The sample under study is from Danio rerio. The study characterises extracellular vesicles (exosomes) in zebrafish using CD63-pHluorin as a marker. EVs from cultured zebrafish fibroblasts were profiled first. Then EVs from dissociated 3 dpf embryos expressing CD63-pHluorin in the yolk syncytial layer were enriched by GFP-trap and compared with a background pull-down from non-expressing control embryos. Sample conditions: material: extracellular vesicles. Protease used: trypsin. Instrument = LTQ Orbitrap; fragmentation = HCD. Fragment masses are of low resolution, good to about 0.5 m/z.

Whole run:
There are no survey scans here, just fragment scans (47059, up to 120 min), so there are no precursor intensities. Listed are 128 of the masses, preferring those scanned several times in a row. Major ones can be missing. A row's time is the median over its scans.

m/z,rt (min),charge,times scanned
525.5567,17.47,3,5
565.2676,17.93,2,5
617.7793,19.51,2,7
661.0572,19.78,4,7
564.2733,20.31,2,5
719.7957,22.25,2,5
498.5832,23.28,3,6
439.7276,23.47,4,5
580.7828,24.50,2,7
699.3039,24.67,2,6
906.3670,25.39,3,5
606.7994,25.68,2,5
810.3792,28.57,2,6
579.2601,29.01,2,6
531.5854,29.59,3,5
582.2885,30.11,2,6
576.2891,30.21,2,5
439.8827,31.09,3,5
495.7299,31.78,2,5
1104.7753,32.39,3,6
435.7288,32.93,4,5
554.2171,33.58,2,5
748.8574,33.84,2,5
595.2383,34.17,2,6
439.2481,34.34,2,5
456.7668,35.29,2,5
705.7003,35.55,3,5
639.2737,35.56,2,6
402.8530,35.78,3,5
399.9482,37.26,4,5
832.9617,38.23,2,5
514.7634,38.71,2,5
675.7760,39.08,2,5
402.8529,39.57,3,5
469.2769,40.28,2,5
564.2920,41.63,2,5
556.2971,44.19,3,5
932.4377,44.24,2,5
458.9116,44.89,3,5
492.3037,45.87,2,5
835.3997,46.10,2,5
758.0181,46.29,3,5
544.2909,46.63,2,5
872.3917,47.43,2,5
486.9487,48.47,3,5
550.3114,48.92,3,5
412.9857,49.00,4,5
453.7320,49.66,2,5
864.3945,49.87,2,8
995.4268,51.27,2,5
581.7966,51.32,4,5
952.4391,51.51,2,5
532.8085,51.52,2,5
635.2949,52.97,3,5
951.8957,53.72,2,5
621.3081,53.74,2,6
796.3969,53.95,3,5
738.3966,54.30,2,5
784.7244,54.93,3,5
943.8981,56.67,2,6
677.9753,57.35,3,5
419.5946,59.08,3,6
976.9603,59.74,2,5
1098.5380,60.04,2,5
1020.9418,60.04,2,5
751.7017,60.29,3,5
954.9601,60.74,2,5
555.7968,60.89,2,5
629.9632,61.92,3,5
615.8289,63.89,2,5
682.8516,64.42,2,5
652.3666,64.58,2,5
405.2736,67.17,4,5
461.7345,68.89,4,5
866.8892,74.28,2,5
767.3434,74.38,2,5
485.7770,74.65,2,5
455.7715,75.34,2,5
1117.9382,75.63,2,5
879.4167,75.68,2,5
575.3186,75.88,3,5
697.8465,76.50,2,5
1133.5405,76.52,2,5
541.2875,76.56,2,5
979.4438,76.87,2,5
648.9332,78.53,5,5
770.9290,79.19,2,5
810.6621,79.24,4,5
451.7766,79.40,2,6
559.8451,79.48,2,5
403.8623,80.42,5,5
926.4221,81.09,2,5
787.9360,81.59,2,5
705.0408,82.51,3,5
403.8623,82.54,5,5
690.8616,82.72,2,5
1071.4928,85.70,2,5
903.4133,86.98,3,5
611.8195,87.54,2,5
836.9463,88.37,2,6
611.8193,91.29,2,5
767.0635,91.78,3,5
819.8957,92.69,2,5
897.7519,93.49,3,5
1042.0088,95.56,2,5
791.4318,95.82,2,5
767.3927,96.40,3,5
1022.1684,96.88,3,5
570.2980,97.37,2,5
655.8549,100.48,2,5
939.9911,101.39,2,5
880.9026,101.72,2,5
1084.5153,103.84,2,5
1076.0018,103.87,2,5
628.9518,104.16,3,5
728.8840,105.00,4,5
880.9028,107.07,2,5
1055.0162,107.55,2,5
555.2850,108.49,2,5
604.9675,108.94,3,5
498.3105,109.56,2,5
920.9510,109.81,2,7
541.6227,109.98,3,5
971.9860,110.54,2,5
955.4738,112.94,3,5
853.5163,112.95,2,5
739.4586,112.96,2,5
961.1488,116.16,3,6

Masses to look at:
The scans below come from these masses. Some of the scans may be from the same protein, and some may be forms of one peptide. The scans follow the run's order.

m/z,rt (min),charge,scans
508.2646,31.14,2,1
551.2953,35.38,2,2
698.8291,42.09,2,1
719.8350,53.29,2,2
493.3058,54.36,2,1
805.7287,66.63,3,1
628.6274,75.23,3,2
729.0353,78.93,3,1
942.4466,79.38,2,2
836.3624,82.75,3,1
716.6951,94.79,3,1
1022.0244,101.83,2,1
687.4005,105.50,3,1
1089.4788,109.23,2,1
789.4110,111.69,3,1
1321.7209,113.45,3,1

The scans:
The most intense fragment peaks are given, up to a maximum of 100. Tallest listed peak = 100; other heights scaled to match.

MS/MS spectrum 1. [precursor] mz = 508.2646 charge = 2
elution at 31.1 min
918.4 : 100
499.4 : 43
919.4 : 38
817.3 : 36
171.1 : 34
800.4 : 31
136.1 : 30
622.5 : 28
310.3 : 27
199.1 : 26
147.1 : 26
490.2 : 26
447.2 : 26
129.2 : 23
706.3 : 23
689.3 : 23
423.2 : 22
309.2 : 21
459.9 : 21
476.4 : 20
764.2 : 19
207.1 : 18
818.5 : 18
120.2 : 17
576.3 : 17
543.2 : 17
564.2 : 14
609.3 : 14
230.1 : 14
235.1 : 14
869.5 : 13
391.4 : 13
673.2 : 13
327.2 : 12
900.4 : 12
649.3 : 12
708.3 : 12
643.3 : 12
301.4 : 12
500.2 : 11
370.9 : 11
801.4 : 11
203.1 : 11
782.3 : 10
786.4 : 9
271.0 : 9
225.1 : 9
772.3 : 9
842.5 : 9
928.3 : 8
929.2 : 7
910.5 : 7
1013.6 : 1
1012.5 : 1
Possible peptides: {"PTQLEHYK": 0.99}
Source protein: Apolipoprotein A-Ia (apoa1a, O42363)
Fragment ions: y7 (918.4) | prec-H2O++ (499.4) | y7 iso1 (919.4) | y6 (817.3) | a2 (171.1) | y6-NH3 (800.4) | Imm-Y (136.1) | y2 (310.3) | b2 (199.1) | y1 (147.1) | y3 (447.2) | y1-H2O (129.2) | b6 (706.3) | y5 (689.3) | b4-NH3 (423.2) | b3-H2O (309.2) | y7++ (459.9) | y6 iso1 (818.5) | y4 (576.3) | b7 (869.5) | b3 (327.2) | y7-H2O (900.4) | y6-NH3 iso1 (801.4)

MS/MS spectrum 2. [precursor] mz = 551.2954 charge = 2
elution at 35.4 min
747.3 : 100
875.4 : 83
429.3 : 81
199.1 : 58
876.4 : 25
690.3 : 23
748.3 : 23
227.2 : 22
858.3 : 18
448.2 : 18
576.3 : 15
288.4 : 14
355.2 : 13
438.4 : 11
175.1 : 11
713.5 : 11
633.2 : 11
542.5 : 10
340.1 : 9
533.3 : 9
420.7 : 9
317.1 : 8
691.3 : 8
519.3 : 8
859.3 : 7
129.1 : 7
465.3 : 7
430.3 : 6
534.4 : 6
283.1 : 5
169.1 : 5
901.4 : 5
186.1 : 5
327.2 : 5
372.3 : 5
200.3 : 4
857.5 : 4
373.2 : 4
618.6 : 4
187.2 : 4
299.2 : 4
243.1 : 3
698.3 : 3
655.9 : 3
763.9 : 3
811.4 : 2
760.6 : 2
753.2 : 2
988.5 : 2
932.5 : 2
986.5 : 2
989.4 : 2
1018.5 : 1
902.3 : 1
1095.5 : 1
Possible peptides: {"LIQGGGGAC(cam)LR": 0.99}
Source protein: Uncharacterized protein LOC570656 precursor (adam9b, A9JSX7)
Fragment ions: y8 (747.3) | y9 (875.4) | a2 (199.1) | y9 iso1 (876.4) | y7 (690.3) | y8 iso1 (748.3) | b2 (227.2) | y9-NH3 (858.3) | y3 (448.2) | y5 (576.3) | y2 or y5++ (288.4) | b3 (355.2) | y9++ (438.4) | y1 (175.1) | y6 (633.2) | prec-H2O++ (542.5) | y6++ (317.1) | y7 iso1 (691.3) | y4 (519.3) | y9-NH3 iso1 (859.3) | a3 (327.2) | y9-H2O (857.5) | y10 (988.5) | y10 iso1 (989.4)

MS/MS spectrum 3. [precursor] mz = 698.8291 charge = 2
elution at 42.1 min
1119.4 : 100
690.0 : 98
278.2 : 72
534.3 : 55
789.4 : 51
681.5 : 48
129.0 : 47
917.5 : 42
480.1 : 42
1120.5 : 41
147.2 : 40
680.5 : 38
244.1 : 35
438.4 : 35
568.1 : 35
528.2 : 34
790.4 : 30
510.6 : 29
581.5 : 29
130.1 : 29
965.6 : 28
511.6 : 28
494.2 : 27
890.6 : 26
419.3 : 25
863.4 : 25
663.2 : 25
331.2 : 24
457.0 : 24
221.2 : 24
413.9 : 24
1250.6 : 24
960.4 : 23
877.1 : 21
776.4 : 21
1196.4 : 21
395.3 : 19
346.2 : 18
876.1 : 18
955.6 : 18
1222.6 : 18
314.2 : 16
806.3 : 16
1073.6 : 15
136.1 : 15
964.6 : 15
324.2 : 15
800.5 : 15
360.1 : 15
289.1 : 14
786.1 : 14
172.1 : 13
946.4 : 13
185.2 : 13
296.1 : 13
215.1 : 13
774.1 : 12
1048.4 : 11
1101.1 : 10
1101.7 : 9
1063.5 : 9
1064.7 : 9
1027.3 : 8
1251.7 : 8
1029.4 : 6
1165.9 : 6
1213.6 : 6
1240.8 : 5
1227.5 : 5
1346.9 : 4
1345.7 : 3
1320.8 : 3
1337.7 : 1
Possible peptides: {"RFDDGVVQSDMK": 0.99}
Source protein: a variant or close relative of Heat shock cognate 71 kDa protein (hspa8, Q90473)
Fragment ions: b10 (1119.4) | prec-H2O++ (690.0) | y2 (278.2) | b4 (534.3) | b7 (789.4) | a1 (129.0) | b8 (917.5) | y4 (480.1) | b10 iso1 (1120.5) | y1 (147.2) | b7 iso1 (790.4) | b3 (419.3) | y8 (863.4) | b11 (1250.6) | y9-H2O (960.4) | y11-H2O or a11 (1222.6) | y7 (806.3) | b11 iso1 (1251.7) | y11 (1240.8)

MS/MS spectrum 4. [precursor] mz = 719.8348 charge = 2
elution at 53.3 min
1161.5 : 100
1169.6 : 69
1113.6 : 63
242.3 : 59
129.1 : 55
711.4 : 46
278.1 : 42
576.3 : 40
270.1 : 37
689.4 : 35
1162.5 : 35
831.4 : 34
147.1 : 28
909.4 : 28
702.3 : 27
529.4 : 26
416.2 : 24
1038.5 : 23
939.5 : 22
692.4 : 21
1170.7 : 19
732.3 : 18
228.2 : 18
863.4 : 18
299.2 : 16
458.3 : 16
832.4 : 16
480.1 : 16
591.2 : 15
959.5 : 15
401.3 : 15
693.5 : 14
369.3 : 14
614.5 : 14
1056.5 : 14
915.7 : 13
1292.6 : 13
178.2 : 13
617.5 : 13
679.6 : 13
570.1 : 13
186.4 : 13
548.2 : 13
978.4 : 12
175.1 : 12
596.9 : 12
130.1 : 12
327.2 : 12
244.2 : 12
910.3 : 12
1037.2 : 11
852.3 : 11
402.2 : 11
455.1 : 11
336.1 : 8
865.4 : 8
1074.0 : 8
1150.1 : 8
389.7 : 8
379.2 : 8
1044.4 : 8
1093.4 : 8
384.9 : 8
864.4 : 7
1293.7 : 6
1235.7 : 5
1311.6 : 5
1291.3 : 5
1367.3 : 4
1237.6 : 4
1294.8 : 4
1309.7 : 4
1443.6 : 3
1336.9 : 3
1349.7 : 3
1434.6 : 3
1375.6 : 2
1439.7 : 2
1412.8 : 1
Possible peptides: {"(ac)-RFDDGVVQSDMK": 0.50}
Source protein: a variant or close relative of Heat shock cognate 71 kDa protein (hspa8, Q90473), if the peptide is right
Fragment ions: b10 (1161.5) | y1-H2O (129.1) | y2 (278.1) | b4 (576.3) | b10 iso1 (1162.5) | b7 (831.4) | y1 (147.1) | b7++ (416.2) | b6 (732.3) | y8 (863.4) | b7 iso1 (832.4) | y4 (480.1) | y5-NH3 (591.2) | b8 (959.5) | b11 (1292.6) | y9 (978.4) | y10 (1093.4) | y8 iso1 (864.4) | b11 iso1 (1293.7)

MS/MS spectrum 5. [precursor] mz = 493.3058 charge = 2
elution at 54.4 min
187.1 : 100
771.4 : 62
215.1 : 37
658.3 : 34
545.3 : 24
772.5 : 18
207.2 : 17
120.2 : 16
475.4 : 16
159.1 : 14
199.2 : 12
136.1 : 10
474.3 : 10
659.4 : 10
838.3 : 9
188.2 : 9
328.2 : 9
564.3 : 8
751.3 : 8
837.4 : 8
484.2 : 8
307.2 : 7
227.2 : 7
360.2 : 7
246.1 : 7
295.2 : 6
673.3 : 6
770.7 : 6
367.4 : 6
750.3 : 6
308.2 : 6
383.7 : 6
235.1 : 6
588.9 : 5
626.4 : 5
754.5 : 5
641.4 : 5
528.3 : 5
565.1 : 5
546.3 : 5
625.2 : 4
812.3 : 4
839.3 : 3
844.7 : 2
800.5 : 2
Possible peptides: {"TILLANNVK": 0.99}
Source protein: a variant or close relative of DNA replication licensing factor MCM3 (mcm3, Q5RIC5)
Fragment ions: a2 (187.1) | y7 (771.4) | b2 (215.1) | y6 (658.3) | y5 (545.3) | y7 iso1 (772.5) | y4 (474.3) | y6 iso1 (659.4) | b3 (328.2) | y3 (360.2) | y2 (246.1) | b6 (626.4) | y7-NH3 (754.5) | y6-NH3 (641.4) | y5-NH3 (528.3) | y5 iso1 (546.3)

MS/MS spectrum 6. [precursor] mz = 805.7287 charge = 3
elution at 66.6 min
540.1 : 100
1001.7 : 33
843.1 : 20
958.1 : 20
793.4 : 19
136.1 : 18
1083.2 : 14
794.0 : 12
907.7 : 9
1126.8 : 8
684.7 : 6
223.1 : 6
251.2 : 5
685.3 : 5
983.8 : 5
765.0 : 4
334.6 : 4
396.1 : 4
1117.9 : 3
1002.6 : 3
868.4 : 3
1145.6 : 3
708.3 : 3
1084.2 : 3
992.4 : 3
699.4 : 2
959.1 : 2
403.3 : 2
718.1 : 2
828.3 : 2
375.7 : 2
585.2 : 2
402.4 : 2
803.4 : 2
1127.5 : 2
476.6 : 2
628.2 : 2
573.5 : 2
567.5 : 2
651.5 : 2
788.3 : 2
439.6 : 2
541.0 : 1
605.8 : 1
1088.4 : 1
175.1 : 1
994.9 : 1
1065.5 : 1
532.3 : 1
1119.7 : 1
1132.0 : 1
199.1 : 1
Possible peptides: {"YSYSTEVGLNRPTGSPGGNVGFR": 0.99}
Source protein: Microsomal triglyceride transfer protein large subunit (mttp, A0A0R4IVV0)
Fragment ions: y20++ (1001.7) | y17++ (843.1) | y19++ (958.1) | y16++ (793.4) | Imm-Y (136.1) | y21++ (1083.2) | y18++ (907.7) | y22++ (1126.8) | b12++ (684.7) | a2 (223.1) | b2 (251.2) | y15++ (765.0) | b3-H2O (396.1) | y12 (1145.6) | y14++ (708.3) | y14-H2O++ (699.4)

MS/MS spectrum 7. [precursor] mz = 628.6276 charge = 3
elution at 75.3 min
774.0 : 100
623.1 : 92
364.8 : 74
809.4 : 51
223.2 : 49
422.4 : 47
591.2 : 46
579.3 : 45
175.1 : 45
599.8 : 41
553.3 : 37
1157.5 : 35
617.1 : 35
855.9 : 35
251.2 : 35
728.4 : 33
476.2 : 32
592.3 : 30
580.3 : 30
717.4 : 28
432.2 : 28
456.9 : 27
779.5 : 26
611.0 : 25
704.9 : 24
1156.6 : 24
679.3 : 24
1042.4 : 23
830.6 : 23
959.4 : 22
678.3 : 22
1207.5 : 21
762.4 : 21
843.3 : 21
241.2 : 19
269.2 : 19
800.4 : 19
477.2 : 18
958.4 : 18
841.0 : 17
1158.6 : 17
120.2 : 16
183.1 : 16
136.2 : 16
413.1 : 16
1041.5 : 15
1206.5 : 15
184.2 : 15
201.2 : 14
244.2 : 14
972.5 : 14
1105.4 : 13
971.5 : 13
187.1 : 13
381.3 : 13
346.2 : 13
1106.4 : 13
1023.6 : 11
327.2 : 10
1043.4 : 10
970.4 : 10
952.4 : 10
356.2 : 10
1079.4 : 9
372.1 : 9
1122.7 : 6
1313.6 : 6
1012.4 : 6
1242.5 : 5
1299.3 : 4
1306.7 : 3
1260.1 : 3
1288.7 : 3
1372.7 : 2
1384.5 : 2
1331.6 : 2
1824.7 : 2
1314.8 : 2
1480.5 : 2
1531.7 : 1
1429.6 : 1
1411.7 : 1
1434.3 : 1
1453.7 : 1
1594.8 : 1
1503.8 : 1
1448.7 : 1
Possible peptides: {"RGFAFVTFDDHDSVDR": 0.99}
Source protein: Heterogeneous nuclear ribonucleoprotein A1 (hnrnpa1b, Q803K3)
Fragment ions: y6++ (364.8) | y7++ (422.4) | y5 (591.2) | b5 (579.3) | y1 (175.1) | y9++ (553.3) | b15++ (855.9) | y6 (728.4) | y4 (476.2) | b4 (432.2) | b7 (779.5) | b12++ (704.9) | b10 (1156.6) | b6 (678.3) | y13++ or b7-NH3 (762.4) | y7 (843.3) | y8 (958.4) | Imm-F (120.2) | b9 (1041.5) | y10 (1206.5) | y9 (1105.4) | b9-H2O (1023.6) | b14 (1594.8)

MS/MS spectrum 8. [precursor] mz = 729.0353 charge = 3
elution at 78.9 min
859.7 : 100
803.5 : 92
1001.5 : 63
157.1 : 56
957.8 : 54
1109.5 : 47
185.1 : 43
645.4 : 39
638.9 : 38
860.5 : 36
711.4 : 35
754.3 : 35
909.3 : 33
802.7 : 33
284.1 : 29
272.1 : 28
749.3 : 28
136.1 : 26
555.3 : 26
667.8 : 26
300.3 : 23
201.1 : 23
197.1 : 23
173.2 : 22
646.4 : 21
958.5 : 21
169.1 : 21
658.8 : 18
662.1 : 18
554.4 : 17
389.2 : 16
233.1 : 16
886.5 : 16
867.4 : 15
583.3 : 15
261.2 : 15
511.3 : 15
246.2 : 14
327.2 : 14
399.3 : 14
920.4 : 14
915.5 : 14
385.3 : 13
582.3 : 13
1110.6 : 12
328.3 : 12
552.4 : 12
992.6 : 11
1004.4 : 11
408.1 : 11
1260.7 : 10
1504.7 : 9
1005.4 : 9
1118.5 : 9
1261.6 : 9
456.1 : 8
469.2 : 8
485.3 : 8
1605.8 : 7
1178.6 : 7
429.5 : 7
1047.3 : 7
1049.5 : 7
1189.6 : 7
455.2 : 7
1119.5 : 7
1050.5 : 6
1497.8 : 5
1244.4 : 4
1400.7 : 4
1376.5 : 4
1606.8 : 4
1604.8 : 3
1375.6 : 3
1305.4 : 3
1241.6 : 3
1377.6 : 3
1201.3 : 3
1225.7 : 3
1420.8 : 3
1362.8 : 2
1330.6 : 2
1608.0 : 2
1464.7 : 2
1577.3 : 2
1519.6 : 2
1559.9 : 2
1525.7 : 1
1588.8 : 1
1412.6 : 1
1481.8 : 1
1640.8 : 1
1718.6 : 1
Possible peptides: {"AISPVLTQDAANHIAEEYSR": 0.99}
Source protein: DNA replication licensing factor MCM3 (mcm3, Q5RIC5)
Fragment ions: y15++ (859.7) | a2 or y1-H2O (157.1) | y17++ (957.8) | b2 (185.1) | y17+++ (638.9) | y6 (754.3) | y16++ (909.3) | y14++ (802.7) | b3 (272.1) | Imm-Y (136.1) | y18+++ (667.8) | y4 (554.4) | y7 (867.4) | b12-H2O++ (582.3) | y8 (1004.4) | y3-NH3 (408.1) | y11 (1260.7) | y9 (1118.5) | y11 iso1 (1261.6) | b11-H2O (1049.5) | y10 (1189.6) | y9 iso1 (1119.5) | b11-H2O iso1 (1050.5) | y14 (1604.8) | y12 (1375.6)

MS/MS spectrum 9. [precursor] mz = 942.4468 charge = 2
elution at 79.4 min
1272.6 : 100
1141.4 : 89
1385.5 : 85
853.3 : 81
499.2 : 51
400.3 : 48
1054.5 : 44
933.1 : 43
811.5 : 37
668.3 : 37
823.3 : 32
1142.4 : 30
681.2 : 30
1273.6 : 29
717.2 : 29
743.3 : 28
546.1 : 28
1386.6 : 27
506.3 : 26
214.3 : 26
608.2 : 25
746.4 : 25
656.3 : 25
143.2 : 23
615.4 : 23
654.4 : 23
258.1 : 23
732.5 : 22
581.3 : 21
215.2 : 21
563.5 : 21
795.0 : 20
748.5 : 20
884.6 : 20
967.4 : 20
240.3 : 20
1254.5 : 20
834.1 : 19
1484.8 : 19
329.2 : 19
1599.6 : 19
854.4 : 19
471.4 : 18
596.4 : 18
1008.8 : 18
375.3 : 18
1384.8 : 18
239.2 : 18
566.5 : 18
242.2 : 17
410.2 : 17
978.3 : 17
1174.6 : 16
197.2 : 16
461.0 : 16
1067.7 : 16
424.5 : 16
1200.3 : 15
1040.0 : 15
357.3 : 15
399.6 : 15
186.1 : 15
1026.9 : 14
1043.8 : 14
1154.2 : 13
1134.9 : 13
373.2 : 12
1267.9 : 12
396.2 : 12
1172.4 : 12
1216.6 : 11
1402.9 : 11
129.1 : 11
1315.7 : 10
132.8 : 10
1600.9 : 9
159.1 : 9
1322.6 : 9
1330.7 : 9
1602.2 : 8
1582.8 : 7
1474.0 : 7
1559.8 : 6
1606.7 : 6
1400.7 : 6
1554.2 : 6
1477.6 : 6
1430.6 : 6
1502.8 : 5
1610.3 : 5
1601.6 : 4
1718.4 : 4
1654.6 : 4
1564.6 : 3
Possible peptides: {"AAAADVIMSSNPSYMEVK": 0.99}
Source protein: Microsomal triglyceride transfer protein large subunit (mttp, A0A0R4IVV0)
Fragment ions: y11 (1272.6) | y10 (1141.4) | y12 (1385.5) | y7 (853.3) | b6 (499.2) | b5 (400.3) | y9 (1054.5) | prec-H2O++ (933.1) | y10 iso1 (1142.4) | y11 iso1 (1273.6) | b8 (743.3) | y12 iso1 (1386.6) | y4 (506.3) | b3 (214.3) | b2 (143.2) | y8 (967.4) | y11-H2O (1254.5) | y13 (1484.8) | y14 (1599.6) | y7 iso1 (854.4) | a6 (471.4) | y3 (375.3) | y3-H2O (357.3) | a3 (186.1) | y1-H2O (129.1) | y14-NH3 (1582.8)

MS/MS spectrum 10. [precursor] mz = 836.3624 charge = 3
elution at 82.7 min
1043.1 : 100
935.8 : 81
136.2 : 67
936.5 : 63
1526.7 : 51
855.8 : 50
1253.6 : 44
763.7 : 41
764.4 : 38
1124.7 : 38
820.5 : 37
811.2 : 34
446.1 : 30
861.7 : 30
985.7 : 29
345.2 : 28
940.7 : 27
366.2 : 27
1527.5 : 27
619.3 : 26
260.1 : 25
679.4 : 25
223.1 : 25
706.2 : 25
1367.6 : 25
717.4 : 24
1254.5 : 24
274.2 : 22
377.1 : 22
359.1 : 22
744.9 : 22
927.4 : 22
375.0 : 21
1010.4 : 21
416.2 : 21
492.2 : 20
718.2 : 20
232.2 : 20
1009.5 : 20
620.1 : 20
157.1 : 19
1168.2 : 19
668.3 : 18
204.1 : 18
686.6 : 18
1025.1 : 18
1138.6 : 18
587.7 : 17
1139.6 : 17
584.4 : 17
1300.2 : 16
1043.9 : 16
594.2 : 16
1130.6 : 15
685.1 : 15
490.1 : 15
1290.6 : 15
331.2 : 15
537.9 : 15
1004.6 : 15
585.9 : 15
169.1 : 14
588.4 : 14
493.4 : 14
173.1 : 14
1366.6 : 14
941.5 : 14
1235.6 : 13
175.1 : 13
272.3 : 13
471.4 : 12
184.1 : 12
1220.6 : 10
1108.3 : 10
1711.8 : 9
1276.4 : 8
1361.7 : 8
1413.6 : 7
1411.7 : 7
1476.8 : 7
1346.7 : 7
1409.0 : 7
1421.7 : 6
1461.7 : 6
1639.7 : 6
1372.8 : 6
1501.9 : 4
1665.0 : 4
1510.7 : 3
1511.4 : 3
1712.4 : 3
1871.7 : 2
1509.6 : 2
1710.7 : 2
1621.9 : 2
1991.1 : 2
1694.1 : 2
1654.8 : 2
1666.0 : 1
Possible peptides: {"GDSYDVC(cam)AIC(cam)LDEYEEGDKLR": 0.99}
Source protein: E3 ubiquitin-protein ligase RNF167 (rnf167, A0A8M2BCW7)
Fragment ions: y17++ (1043.1) | y15++ (935.8) | Imm-Y (136.2) | y12 (1526.7) | y14++ (855.8) | y10 (1253.6) | y12++ (763.7) | y18++ (1124.7) | y13++ (820.5) | y16++ (985.7) | y12 iso1 (1527.5) | b3 (260.1) | y6 (717.4) | y3 (416.2) | a3 (232.2) | y8 (1009.5) | y1-H2O (157.1) | y19++ (1168.2) | y9 (1138.6) | b12++ (685.1) | y5 (588.4) | b2 (173.1) | y11 (1366.6) | y1 (175.1) | y13 (1639.7) | y12-NH3 (1509.6) | y14 (1710.7) | y13-H2O (1621.9)

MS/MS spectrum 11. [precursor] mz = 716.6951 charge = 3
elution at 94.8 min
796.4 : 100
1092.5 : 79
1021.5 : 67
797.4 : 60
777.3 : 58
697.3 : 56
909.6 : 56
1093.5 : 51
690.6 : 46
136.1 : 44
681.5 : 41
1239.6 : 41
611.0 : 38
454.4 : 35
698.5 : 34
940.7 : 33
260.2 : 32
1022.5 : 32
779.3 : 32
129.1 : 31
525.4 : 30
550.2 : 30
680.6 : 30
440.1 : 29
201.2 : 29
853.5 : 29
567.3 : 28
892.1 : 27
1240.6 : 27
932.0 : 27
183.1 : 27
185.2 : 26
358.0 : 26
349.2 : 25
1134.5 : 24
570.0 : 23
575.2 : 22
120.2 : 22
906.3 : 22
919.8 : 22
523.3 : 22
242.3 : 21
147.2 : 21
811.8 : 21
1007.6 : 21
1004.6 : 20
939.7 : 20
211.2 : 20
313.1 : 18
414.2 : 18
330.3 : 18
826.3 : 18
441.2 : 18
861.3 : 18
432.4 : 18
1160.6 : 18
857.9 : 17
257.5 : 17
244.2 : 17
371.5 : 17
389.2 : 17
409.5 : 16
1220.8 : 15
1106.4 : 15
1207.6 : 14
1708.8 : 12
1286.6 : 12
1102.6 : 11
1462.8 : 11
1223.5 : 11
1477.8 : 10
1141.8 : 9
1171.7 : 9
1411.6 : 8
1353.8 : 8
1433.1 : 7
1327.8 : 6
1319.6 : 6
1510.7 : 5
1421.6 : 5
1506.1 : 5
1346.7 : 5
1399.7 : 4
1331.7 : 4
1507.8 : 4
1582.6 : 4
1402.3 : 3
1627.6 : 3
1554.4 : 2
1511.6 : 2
Possible peptides: {"DLKPENVLFADESDESVLK": 0.99}
Source protein: Ribosomal protein S6 kinase (rps6ka4, A0A8M2BCZ3)
Fragment ions: b7 (796.4) | y10 (1092.5) | y9 (1021.5) | b7 iso1 (797.4) | y7 (777.3) | b6 (697.3) | b8 (909.6) | y10 iso1 (1093.5) | y11 (1239.6) | y2 (260.2) | y9 iso1 (1022.5) | y1-H2O (129.1) | a2 (201.2) | y11 iso1 (1240.6) | b6++ (349.2) | y5 (575.2) | Imm-F (120.2) | y1 (147.2) | b2-H2O (211.2) | y7++ (389.2) | b12-H2O (1353.8)

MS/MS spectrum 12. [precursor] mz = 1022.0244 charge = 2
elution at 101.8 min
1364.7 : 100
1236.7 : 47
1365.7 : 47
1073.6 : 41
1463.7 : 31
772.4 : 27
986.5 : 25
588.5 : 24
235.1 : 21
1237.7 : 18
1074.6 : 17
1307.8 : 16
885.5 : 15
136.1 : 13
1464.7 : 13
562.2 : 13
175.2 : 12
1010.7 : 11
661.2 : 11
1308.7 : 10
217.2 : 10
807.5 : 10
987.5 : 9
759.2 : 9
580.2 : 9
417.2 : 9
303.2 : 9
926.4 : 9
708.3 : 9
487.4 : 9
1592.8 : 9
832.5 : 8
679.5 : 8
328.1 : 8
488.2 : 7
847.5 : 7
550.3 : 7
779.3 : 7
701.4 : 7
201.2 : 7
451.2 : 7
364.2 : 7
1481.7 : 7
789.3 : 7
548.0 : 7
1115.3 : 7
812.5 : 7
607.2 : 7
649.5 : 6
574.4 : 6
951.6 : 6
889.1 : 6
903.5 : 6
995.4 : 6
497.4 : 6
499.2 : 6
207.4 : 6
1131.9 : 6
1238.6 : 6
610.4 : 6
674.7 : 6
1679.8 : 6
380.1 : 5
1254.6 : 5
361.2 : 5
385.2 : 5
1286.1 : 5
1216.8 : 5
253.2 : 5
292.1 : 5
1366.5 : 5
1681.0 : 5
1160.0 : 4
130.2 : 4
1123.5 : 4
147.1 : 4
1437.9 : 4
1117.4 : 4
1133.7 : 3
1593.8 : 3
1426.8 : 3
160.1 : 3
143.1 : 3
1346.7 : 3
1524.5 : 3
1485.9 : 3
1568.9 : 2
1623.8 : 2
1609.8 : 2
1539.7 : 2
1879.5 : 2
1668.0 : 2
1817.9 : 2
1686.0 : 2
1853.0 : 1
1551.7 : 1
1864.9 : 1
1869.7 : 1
Possible peptides: {"YAESEVGAYSTIAITALQR": 0.99}
Source protein: Microsomal triglyceride transfer protein large subunit (mttp, A0A0R4IVV0)
Fragment ions: y13 (1364.7) | y11 (1236.7) | y13 iso1 (1365.7) | y10 (1073.6) | y14 (1463.7) | y7 (772.4) | y9 (986.5) | y5 (588.5) | b2 (235.1) | y11 iso1 (1237.7) | y10 iso1 (1074.6) | y12 (1307.8) | y8 (885.5) | y14 iso1 (1464.7) | b5-H2O (562.2) | y1 (175.2) | b6-H2O (661.2) | y12 iso1 (1308.7) | b8 (807.5) | y9 iso1 (987.5) | b5 (580.2) | y2 (303.2) | a7 (708.3) | y4 (487.4) | y15 (1592.8) | a8 (779.3) | y6 (701.4) | b4 (451.2) | b3 (364.2) | b8-H2O (789.3) | y16 (1679.8) | b12-NH3 (1254.6) | y15 iso1 (1593.8) | y13-H2O (1346.7) | b16-H2O (1609.8)

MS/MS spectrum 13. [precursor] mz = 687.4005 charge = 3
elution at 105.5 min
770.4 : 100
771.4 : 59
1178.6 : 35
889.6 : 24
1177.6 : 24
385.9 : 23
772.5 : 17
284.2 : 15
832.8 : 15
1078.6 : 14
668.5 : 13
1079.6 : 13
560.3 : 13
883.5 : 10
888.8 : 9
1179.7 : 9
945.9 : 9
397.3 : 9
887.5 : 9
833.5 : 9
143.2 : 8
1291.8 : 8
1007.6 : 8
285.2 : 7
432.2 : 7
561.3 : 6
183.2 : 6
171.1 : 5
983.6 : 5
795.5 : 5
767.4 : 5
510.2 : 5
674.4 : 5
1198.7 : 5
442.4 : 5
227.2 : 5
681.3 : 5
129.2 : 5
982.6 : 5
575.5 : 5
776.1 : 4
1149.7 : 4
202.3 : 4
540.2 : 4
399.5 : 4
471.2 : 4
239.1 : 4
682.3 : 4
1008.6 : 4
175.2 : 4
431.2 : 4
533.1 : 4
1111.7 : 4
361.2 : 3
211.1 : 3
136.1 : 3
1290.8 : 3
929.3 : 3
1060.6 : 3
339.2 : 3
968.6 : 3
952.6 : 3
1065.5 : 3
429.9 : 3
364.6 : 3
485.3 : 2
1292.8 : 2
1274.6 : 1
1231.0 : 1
Possible peptides: {"GLILLTDHSQVIPLQSGLR": 0.99}
Source protein: Microsomal triglyceride transfer protein large subunit (mttp, A0A0R4IVV0)
Fragment ions: y7 (770.4) | y7 iso1 (771.4) | b11 (1177.6) | y7++ (385.9) | b3 (284.2) | y15++ (832.8) | b10 (1078.6) | y5 (560.3) | y8 (883.5) | y16++ (888.8) | y17++ (945.9) | b4 (397.3) | y5 iso1 (561.3) | b2 (171.1) | b5 (510.2) | y8++ (442.4) | y9 (982.6) | y14++ (776.1) | y1 (175.2) | b12 (1290.8) | b10-H2O (1060.6)

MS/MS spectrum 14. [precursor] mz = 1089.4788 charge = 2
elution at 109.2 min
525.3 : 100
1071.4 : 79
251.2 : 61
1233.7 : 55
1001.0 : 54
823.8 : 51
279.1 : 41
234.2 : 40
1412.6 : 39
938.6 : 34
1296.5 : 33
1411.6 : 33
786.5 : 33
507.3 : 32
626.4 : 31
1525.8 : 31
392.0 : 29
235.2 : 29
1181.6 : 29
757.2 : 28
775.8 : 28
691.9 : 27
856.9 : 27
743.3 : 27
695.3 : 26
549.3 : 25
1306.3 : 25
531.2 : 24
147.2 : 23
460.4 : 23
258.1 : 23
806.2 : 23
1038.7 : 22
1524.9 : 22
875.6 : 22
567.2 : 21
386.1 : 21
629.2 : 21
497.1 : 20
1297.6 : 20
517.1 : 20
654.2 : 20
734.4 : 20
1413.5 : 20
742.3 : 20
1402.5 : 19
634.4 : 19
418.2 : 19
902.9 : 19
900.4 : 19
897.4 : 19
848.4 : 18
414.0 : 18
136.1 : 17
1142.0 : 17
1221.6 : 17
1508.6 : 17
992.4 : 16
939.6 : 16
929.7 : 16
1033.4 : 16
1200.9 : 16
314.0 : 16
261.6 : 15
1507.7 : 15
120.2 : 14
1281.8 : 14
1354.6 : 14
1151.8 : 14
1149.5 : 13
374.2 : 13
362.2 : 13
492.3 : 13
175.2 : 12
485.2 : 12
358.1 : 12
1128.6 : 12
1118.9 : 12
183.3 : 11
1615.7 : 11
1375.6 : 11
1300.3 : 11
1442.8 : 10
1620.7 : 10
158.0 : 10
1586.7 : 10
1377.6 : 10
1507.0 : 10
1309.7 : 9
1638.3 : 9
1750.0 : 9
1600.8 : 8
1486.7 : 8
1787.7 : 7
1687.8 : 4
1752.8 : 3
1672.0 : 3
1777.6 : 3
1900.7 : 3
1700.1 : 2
Possible peptides: {"DYLDFLDDDQDQGIYQSK": 0.99}
Source protein: DNA replication licensing factor MCM3 (mcm3, Q5RIC5)
Fragment ions: y4 (525.3) | a2 (251.2) | y7 (823.8) | b2 (279.1) | y2 (234.2) | y8 (938.6) | y11 (1296.5) | y12 (1411.6) | b4 (507.3) | a5 (626.4) | b3 (392.0) | y10 (1181.6) | y6 (695.3) | y1 (147.2) | y13 (1524.9) | y11 iso1 (1297.6) | b5 (654.2) | Imm-Y (136.1) | y13-NH3 iso1 (1508.6) | y8 iso1 (939.6) | y13-NH3 (1507.7) | Imm-F (120.2) | b3-H2O (374.2) | y3 (362.2) | y14 (1672.0)

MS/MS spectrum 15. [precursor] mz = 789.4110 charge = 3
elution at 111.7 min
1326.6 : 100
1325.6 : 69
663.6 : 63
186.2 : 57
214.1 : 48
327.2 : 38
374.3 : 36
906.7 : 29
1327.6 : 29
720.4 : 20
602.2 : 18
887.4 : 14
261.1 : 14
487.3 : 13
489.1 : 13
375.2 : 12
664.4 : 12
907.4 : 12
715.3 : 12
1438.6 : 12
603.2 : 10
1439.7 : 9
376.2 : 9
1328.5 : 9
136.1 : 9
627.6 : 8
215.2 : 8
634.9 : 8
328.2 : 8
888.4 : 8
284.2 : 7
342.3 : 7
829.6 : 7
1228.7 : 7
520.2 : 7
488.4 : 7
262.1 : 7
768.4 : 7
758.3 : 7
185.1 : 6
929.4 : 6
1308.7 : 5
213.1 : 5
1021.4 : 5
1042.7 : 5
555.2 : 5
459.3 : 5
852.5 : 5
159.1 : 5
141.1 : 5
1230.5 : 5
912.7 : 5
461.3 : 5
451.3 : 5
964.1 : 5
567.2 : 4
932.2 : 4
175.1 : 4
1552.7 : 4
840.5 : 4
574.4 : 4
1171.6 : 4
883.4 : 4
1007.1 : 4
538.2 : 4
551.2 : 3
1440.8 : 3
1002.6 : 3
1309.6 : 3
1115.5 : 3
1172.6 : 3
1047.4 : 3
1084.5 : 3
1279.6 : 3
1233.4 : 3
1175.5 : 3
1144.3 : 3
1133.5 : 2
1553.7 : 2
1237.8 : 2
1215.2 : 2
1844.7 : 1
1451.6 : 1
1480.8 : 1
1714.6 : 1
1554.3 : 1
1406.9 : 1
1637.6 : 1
Possible peptides: {"NVLLDPYLLPGGGAVEMEVSHR": 0.99}
Source protein: T-complex protein 1 subunit gamma (cct3, Q8JHI7)
Fragment ions: y13 (1325.6) | y13++ (663.6) | a2 (186.2) | b2 (214.1) | b3 (327.2) | y17++ (906.7) | y7 (887.4) | y14 (1438.6) | y14 iso1 (1439.7) | Imm-Y (136.1) | y7 iso1 (888.4) | y6 (758.3) | b5 (555.2) | y18++ (964.1) | y1 (175.1) | y11 (1171.6) | b5-NH3 (538.2) | y11 iso1 (1172.6)

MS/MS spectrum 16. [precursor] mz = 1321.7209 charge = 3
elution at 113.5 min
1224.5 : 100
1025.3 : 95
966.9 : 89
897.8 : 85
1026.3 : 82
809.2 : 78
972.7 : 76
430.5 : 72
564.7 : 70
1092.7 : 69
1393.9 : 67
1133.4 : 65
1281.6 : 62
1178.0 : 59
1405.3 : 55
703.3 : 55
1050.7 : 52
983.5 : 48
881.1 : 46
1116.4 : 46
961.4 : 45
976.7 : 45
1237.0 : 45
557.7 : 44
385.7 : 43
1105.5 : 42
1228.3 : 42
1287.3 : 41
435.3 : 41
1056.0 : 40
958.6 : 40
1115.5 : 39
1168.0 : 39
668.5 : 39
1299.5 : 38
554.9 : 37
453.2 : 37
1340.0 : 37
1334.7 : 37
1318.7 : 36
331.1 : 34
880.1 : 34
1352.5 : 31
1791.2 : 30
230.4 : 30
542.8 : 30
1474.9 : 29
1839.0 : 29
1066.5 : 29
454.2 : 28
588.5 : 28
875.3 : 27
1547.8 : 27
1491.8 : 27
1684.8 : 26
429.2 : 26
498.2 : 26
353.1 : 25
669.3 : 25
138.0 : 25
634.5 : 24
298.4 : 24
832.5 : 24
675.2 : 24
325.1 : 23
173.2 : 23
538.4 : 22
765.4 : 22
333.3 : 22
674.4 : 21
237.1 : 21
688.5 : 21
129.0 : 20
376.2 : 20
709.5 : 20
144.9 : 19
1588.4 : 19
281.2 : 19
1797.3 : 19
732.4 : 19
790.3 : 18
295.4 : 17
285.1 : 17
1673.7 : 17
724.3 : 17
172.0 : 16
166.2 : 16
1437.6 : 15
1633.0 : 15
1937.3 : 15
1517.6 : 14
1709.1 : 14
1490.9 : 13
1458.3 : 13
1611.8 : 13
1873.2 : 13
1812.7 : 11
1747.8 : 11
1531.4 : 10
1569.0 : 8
Possible peptides: no confident match

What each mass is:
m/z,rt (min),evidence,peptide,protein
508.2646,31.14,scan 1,PTQLEHYK,apoa1a
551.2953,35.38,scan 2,LIQGGGGAC(cam)LR,adam9b
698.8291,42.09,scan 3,RFDDGVVQSDMK,a variant or close relative of hspa8
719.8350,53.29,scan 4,(ac)-RFDDGVVQSDMK (only a guess),"a variant or close relative of hspa8, if the peptide is right"
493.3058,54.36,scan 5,TILLANNVK,a variant or close relative of mcm3
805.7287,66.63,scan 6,YSYSTEVGLNRPTGSPGGNVGFR,mttp
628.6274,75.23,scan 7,RGFAFVTFDDHDSVDR,hnrnpa1b
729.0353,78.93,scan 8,AISPVLTQDAANHIAEEYSR,mcm3
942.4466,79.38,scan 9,AAAADVIMSSNPSYMEVK,mttp
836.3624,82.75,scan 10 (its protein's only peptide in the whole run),GDSYDVC(cam)AIC(cam)LDEYEEGDKLR,rnf167 (rests on one peptide)
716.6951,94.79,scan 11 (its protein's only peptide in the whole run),DLKPENVLFADESDESVLK,rps6ka4 (rests on one peptide)
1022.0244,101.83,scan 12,YAESEVGAYSTIAITALQR,mttp
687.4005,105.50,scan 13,GLILLTDHSQVIPLQSGLR,mttp
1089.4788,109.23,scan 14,DYLDFLDDDQDQGIYQSK,mcm3
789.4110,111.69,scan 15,NVLLDPYLLPGGGAVEMEVSHR,cct3
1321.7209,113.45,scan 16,not assigned,-

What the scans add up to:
- Scans 5, 8 and 14: 3 peptides of DNA replication licensing factor MCM3 (mcm3, Q5RIC5) or of its close relatives.
- Scans 6, 9, 12 and 13: 4 peptides of Microsomal triglyceride transfer protein large subunit (mttp, A0A0R4IVV0). These scans cover residues 34-56, 490-508, 539-556 and 728-746 of its 884 residues.